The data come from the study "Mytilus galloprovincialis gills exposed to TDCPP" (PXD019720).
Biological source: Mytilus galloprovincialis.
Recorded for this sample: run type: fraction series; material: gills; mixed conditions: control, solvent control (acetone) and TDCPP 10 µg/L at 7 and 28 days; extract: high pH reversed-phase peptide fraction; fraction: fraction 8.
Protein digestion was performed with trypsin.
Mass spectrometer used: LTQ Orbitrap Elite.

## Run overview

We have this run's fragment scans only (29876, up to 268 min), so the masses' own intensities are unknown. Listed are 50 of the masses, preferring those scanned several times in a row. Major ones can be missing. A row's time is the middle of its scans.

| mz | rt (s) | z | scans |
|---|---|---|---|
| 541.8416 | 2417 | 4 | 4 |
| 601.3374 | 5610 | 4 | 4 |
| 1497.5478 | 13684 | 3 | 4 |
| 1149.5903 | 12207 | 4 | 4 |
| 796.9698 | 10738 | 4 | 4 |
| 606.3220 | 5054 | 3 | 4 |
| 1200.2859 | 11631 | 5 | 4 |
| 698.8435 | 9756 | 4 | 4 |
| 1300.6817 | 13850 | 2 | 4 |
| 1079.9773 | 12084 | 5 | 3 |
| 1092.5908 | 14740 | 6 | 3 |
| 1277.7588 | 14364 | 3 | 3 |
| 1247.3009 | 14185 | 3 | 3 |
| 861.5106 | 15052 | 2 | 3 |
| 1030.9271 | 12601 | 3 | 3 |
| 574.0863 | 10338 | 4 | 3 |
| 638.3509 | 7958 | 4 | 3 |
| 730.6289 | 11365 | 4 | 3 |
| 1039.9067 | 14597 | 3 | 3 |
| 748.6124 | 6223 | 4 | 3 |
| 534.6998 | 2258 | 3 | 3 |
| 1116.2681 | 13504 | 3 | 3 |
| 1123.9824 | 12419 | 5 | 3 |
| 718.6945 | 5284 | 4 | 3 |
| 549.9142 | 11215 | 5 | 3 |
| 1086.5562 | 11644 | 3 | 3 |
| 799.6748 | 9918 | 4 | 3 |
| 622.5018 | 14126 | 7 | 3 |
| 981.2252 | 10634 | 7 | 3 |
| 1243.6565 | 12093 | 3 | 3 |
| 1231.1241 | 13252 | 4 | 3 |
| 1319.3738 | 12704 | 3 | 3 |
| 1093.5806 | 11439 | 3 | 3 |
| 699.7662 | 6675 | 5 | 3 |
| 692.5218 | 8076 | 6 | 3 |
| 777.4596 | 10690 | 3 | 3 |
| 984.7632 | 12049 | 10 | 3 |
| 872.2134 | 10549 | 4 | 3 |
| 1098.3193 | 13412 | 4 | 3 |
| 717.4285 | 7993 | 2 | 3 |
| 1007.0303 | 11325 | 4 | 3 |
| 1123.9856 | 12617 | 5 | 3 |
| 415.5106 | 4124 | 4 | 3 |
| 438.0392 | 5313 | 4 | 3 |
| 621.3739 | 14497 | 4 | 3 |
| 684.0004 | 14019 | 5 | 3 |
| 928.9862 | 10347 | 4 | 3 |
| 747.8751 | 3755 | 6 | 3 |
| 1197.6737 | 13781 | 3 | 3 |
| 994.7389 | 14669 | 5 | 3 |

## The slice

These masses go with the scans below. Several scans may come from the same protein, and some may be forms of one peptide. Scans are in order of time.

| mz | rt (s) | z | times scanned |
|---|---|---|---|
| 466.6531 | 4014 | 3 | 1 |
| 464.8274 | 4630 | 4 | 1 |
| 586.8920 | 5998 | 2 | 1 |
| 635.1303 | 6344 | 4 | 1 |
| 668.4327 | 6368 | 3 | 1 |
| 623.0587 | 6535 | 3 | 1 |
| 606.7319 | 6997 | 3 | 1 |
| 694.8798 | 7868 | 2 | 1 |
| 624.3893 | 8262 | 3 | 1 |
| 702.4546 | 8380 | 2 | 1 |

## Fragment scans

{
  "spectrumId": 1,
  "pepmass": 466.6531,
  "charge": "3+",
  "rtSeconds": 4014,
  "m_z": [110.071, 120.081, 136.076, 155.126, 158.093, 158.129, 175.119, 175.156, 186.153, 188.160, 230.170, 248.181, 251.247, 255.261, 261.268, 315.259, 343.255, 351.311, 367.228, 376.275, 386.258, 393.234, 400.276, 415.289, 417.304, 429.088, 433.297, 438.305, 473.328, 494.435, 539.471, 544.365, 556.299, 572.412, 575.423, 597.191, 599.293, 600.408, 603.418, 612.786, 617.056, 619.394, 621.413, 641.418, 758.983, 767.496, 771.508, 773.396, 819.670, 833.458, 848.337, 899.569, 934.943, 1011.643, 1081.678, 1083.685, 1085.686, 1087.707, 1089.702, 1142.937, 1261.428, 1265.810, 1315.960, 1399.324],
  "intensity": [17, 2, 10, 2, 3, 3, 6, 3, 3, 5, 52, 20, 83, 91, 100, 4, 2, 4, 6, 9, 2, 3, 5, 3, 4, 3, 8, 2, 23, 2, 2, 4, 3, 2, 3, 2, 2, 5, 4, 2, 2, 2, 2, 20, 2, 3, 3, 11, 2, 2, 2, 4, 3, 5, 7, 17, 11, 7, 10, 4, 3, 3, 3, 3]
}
Top candidate: (+229.16)-LGK(+229.16)PAPK(+229.16)
Posterior probability: 0.90
Identified fragments: y1+ at 376.275; y2+ at 473.328; y3+ at 544.365; y4+ at 641.418; b1+ at 343.255; b2+ at 400.276; a1+ at 315.259; tag ion at 230.170

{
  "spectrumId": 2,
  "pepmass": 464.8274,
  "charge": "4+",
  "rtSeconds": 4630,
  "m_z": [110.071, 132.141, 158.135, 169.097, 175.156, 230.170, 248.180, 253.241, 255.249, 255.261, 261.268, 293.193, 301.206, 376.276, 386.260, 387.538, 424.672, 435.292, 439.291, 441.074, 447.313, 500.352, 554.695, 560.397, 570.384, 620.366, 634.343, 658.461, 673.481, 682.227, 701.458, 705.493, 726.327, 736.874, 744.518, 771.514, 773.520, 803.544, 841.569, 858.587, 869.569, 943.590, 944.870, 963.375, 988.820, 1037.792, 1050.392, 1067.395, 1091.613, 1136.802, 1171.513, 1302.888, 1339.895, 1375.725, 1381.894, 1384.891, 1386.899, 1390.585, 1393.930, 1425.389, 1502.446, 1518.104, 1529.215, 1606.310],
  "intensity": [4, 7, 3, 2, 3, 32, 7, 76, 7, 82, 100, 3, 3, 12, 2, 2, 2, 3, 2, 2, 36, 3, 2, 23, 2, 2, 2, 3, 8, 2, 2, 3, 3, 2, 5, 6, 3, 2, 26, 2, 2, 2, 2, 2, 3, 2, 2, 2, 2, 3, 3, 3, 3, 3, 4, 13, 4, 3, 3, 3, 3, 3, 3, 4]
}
Top candidate: (+229.16)-AK(+229.16)K(+229.16)PALIAK(+229.16)
Posterior probability: 0.99
Identified fragments: y1+ at 376.276; y2+ at 447.313; y3+ at 560.397; y4+ at 673.481; y5+ at 744.518; y6+ at 841.569; b1+ at 301.206; b2+ at 658.461; b7++ at 705.493; tag ion at 230.170

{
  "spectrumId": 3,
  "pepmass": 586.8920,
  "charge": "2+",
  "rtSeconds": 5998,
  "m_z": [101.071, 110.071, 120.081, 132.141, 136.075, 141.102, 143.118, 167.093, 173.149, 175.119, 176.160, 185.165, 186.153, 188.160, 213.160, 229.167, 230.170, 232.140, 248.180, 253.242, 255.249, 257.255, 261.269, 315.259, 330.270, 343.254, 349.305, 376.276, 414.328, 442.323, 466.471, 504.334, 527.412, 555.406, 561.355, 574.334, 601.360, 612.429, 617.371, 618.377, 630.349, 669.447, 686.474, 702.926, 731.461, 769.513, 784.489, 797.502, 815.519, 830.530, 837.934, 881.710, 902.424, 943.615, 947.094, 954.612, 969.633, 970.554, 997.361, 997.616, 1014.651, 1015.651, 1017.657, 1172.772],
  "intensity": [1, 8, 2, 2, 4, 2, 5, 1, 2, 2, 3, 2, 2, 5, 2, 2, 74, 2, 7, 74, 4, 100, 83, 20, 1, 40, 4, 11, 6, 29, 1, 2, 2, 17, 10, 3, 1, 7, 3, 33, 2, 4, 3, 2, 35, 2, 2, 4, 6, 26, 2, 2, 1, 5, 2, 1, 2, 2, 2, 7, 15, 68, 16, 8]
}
Top candidate: (+229.16)-LVLGGQK(+229.16)
Posterior probability: 0.99
Identified fragments: y1+ at 376.276; y2+ at 504.334; y3+ at 561.355; y4+ at 618.377; y5+ at 731.461; y6+ at 830.530; b1+ at 343.254; b2+ at 442.323; b3+ at 555.406; b4+ at 612.429; b5+ at 669.447; b6+ at 797.502; a1+ at 315.259; a2+ at 414.328; a3+ at 527.412; a6+ at 769.513; prec+ at 1172.772; Q immonium at 101.071; tag ion at 230.170

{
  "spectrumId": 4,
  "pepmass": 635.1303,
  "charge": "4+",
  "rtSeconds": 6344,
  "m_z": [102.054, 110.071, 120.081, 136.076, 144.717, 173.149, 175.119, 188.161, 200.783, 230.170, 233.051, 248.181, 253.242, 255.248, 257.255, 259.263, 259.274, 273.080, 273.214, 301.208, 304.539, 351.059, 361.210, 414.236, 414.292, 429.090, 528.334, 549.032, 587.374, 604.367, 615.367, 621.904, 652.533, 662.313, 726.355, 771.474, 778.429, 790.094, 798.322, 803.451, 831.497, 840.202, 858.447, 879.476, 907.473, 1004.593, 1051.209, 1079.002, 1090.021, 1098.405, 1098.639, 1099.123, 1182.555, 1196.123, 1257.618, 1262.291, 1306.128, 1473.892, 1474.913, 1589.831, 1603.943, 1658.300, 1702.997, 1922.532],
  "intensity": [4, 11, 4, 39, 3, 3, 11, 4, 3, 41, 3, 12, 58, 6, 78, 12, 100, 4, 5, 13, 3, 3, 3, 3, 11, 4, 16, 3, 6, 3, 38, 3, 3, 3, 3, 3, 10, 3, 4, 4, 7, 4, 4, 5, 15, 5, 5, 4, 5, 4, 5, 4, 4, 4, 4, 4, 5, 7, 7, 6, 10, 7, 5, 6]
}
Top candidate: (+229.16)-ALNSYELSIK(+229.16)TAK(+229.16)QQR
Posterior probability: 0.90
Identified fragments: y1+ at 175.119; b1+ at 301.208; b2+ at 414.292; b3+ at 528.334; b4+ at 615.367; b5+ at 778.429; b6+ at 907.473; y4-NH3+ at 771.474; a1+ at 273.214; a4+ at 587.374; a6+ at 879.476; E immonium at 102.054; Y immonium at 136.076; tag ion at 230.170

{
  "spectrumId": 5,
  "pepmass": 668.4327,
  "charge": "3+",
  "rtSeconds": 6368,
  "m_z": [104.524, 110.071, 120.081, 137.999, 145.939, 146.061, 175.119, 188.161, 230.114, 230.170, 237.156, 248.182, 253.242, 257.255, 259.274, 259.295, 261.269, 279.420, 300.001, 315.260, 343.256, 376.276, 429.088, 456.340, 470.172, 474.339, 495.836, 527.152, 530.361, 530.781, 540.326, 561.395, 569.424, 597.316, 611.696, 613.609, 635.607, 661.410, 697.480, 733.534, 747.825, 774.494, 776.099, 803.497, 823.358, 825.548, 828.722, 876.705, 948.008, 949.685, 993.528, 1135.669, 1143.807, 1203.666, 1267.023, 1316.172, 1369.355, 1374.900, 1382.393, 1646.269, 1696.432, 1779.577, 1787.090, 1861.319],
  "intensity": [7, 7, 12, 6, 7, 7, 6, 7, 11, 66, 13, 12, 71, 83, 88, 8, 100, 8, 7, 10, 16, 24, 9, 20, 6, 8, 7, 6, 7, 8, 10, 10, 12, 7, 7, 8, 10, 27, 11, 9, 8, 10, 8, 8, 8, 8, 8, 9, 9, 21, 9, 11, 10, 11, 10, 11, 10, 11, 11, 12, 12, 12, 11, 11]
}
Top candidate: (+229.16)-ILLQQSASTVK(+229.16)K(+229.16)
Posterior probability: 0.90
Identified fragments: y1+ at 376.276; y2+ at 733.534; y10++ at 774.494; b1+ at 343.256; b2+ at 456.340; b3+ at 569.424; b4+ at 697.480; b5+ at 825.548; a1+ at 315.260; tag ion at 230.170

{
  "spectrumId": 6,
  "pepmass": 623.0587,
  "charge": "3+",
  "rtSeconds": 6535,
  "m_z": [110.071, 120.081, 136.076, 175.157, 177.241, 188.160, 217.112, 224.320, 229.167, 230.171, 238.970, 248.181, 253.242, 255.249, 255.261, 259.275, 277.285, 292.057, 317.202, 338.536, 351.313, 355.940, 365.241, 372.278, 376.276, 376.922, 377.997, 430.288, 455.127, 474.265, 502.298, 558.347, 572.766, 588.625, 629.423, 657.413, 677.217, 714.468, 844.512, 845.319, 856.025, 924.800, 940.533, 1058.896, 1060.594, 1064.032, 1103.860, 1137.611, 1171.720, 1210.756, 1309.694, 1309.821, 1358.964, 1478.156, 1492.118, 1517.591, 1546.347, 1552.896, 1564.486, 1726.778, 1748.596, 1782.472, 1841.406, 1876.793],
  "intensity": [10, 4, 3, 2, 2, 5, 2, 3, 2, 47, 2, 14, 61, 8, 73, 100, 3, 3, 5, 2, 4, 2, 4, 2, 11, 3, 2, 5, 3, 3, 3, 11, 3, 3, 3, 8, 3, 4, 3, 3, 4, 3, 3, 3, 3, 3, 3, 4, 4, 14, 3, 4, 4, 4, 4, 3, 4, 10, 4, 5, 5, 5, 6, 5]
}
Top candidate: (+229.16)-SLQVLNSYK(+229.16)K(+229.16)
Posterior probability: 0.75
Identified fragments: y1+ at 376.276; y6+ at 1210.756; y7+ at 1309.821; b1+ at 317.202; b2+ at 430.288; b3+ at 558.347; b4+ at 657.413; Y immonium at 136.076; tag ion at 230.171

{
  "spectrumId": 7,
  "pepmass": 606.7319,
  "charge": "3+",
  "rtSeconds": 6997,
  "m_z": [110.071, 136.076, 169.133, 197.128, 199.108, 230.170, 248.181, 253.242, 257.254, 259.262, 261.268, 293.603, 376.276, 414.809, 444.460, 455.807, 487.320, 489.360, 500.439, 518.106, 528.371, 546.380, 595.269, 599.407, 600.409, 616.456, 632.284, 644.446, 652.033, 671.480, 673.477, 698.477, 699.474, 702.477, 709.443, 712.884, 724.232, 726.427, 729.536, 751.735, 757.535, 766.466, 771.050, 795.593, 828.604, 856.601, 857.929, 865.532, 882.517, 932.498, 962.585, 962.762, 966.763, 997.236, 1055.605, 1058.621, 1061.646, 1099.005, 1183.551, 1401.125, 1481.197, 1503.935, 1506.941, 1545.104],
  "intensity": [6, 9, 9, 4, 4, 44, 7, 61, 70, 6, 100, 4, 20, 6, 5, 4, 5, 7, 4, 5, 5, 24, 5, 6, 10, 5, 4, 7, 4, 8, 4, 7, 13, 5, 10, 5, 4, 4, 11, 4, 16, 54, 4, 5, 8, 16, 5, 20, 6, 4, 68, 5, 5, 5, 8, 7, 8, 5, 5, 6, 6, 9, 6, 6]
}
Top candidate: (+229.16)-GK(+229.16)LVPVGYGIK(+229.16)
Posterior probability: 0.99
Identified fragments: y1+ at 376.276; y2+ at 489.360; y3+ at 546.380; y4+ at 709.443; y5+ at 766.466; y6+ at 865.532; y7+ at 962.585; y8+ at 1061.646; b2+ at 644.446; b3+ at 757.535; b4+ at 856.601; y3-H2O+ at 528.371; a2+ at 616.456; a3+ at 729.536; a4+ at 828.604; Y immonium at 136.076; tag ion at 230.170

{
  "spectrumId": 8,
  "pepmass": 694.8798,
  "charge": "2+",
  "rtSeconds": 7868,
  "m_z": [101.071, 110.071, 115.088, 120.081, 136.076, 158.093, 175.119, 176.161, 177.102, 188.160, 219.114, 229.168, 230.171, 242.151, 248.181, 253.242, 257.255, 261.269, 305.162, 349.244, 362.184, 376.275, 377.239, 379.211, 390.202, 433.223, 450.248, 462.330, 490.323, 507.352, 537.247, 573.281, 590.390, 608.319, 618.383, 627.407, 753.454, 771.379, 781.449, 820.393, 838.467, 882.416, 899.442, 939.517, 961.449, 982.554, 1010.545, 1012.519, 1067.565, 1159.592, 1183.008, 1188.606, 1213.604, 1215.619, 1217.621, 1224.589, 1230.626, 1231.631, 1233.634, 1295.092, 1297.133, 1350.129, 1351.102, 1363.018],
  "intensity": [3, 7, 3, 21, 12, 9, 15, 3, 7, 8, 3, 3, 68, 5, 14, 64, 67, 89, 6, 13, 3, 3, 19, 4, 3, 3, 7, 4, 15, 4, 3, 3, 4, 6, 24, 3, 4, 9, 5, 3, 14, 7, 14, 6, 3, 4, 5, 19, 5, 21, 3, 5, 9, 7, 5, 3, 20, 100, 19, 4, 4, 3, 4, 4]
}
Top candidate: (+229.16)-FIQYGTAGFR
Posterior probability: 0.99
Identified fragments: y1+ at 175.119; y3+ at 379.211; y4+ at 450.248; y6+ at 608.319; y7+ at 771.379; y8+ at 899.442; y9+ at 1012.519; b1+ at 377.239; b2+ at 490.323; b3+ at 618.383; b4+ at 781.449; b5+ at 838.467; b6+ at 939.517; b7+ at 1010.545; b8+ at 1067.565; y1-NH3+ at 158.093; y2-NH3+ at 305.162; y3-NH3+ at 362.184; y4-NH3+ at 433.223; y8-NH3+ at 882.416; a1+ at 349.244; a2+ at 462.330; a3+ at 590.390; a4+ at 753.454; a7+ at 982.554; Q immonium at 101.071; F immonium at 120.081; Y immonium at 136.076; tag ion at 230.171

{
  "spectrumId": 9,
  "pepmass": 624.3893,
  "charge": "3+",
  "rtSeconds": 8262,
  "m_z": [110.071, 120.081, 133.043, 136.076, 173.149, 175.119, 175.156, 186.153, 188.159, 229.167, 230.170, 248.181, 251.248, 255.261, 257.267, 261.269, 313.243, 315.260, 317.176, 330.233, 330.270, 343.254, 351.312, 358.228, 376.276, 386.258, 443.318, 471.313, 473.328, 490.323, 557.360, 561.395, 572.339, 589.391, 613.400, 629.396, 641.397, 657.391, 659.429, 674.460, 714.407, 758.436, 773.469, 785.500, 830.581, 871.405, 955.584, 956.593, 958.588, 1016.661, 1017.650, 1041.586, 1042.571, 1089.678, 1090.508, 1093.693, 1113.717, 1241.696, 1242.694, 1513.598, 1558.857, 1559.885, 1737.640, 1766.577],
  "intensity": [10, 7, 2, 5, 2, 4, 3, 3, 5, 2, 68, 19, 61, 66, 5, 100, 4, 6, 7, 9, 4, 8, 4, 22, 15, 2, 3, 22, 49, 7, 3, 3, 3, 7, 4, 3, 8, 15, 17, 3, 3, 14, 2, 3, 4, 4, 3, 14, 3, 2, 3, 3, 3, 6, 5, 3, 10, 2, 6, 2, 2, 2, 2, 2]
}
Top candidate: (+229.16)-QLWTPWK(+229.16)PK(+229.16)
Posterior probability: 0.99
Identified fragments: y1+ at 376.276; y2+ at 473.328; y3+ at 830.581; y4+ at 1016.661; y5+ at 1113.717; y5++ at 557.360; b1+ at 358.228; b2+ at 471.313; b3+ at 657.391; b4+ at 758.436; a1+ at 330.233; a2+ at 443.318; a3+ at 629.396; internal-PWK(+229.16) at 641.397; tag ion at 230.170

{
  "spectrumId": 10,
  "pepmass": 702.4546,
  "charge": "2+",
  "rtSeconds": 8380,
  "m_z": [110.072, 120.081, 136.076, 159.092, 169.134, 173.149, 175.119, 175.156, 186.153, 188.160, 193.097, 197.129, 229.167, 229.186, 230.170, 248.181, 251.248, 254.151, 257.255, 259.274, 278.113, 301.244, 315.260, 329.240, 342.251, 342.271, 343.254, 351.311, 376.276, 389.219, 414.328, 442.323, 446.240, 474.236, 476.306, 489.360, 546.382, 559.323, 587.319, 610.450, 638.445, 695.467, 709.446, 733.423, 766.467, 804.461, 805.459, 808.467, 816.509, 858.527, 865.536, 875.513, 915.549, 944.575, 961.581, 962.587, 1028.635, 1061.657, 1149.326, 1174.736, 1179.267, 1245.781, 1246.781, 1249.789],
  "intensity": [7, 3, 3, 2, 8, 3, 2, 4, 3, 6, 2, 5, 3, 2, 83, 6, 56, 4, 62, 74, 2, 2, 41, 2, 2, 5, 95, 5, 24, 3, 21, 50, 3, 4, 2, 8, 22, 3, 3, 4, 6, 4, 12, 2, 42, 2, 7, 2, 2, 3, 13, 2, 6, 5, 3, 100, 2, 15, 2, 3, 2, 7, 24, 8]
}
Relative to scan 7, this peptide measures about 414.28 Da lighter. The peaks in common include that scan's y1+, y2+, y3+, y4+, y5+, y6+, y7+ and y8+. Moved by the same mass: scan 7's b3+ to 343.254 (b1+ here), b4+ to 442.323 (b2+ here).
Top candidate: (+229.16)-LVPVGYGIK(+229.16)
Posterior probability: 0.99
Identified fragments: y1+ at 376.276; y2+ at 489.360; y3+ at 546.382; y4+ at 709.446; y5+ at 766.467; y6+ at 865.536; y7+ at 962.587; y8+ at 1061.657; b1+ at 343.254; b2+ at 442.323; b4+ at 638.445; b5+ at 695.467; b6+ at 858.527; b7+ at 915.549; b8+ at 1028.635; a1+ at 315.260; a2+ at 414.328; a4+ at 610.450; internal-VP-CO at 169.134; internal-VP at 197.129; internal-PVG at 254.151; internal-GYG at 278.113; internal-PVGYG at 474.236; internal-PVGYGI at 587.319; Y immonium at 136.076; tag ion at 230.170

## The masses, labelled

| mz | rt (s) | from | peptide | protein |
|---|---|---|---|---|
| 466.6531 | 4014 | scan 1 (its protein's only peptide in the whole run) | (+229.16)-LGK(+229.16)PAPK(+229.16) | Uncharacterized protein (A0A8B6CVJ5) (rests on one peptide) |
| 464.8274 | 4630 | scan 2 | (+229.16)-AK(+229.16)K(+229.16)PALIAK(+229.16) | Elongation factor 1-beta (A0A8B6H785) |
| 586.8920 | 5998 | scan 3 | (+229.16)-LVLGGQK(+229.16) | Succinate-semialdehyde dehydrogenase (A0A8B6FPV6) |
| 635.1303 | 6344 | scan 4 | (+229.16)-ALNSYELSIK(+229.16)TAK(+229.16)QQR | Large ribosomal subunit protein uL29 (A0A8B6EN17) |
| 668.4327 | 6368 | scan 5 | (+229.16)-ILLQQSASTVK(+229.16)K(+229.16) | Succinate-semialdehyde dehydrogenase (A0A8B6FPV6) |
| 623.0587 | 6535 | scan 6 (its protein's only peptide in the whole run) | (+229.16)-SLQVLNSYK(+229.16)K(+229.16) (uncertain) | Cilia- and flagella-associated protein 263 (A0A8B6G7C8), if the peptide is right (rests on one peptide) |
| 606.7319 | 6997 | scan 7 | (+229.16)-GK(+229.16)LVPVGYGIK(+229.16) | Elongation factor 1-beta (A0A8B6H785) |
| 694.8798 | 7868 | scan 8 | (+229.16)-FIQYGTAGFR | Phosphoacetylglucosamine mutase (A0A8B6DE11) |
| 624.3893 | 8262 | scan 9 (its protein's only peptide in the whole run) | (+229.16)-QLWTPWK(+229.16)PK(+229.16) | Phospholipid scramblase (A0A8B6BU30) (rests on one peptide) |
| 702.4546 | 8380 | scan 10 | (+229.16)-LVPVGYGIK(+229.16) | Elongation factor 1-beta (A0A8B6H785) |

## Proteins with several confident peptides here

- Scans 2, 7 and 10: 3 peptides of Elongation factor 1-beta (MGAL_10B089654, A0A8B6H785). These scans cover residues 151-159 and 195-205 of its 245 residues.
- Scans 3 and 5: 2 peptides of Succinate-semialdehyde dehydrogenase (MGAL_10B030456, A0A8B6FPV6). These scans cover residues 275-286 and 390-396 of its 517 residues.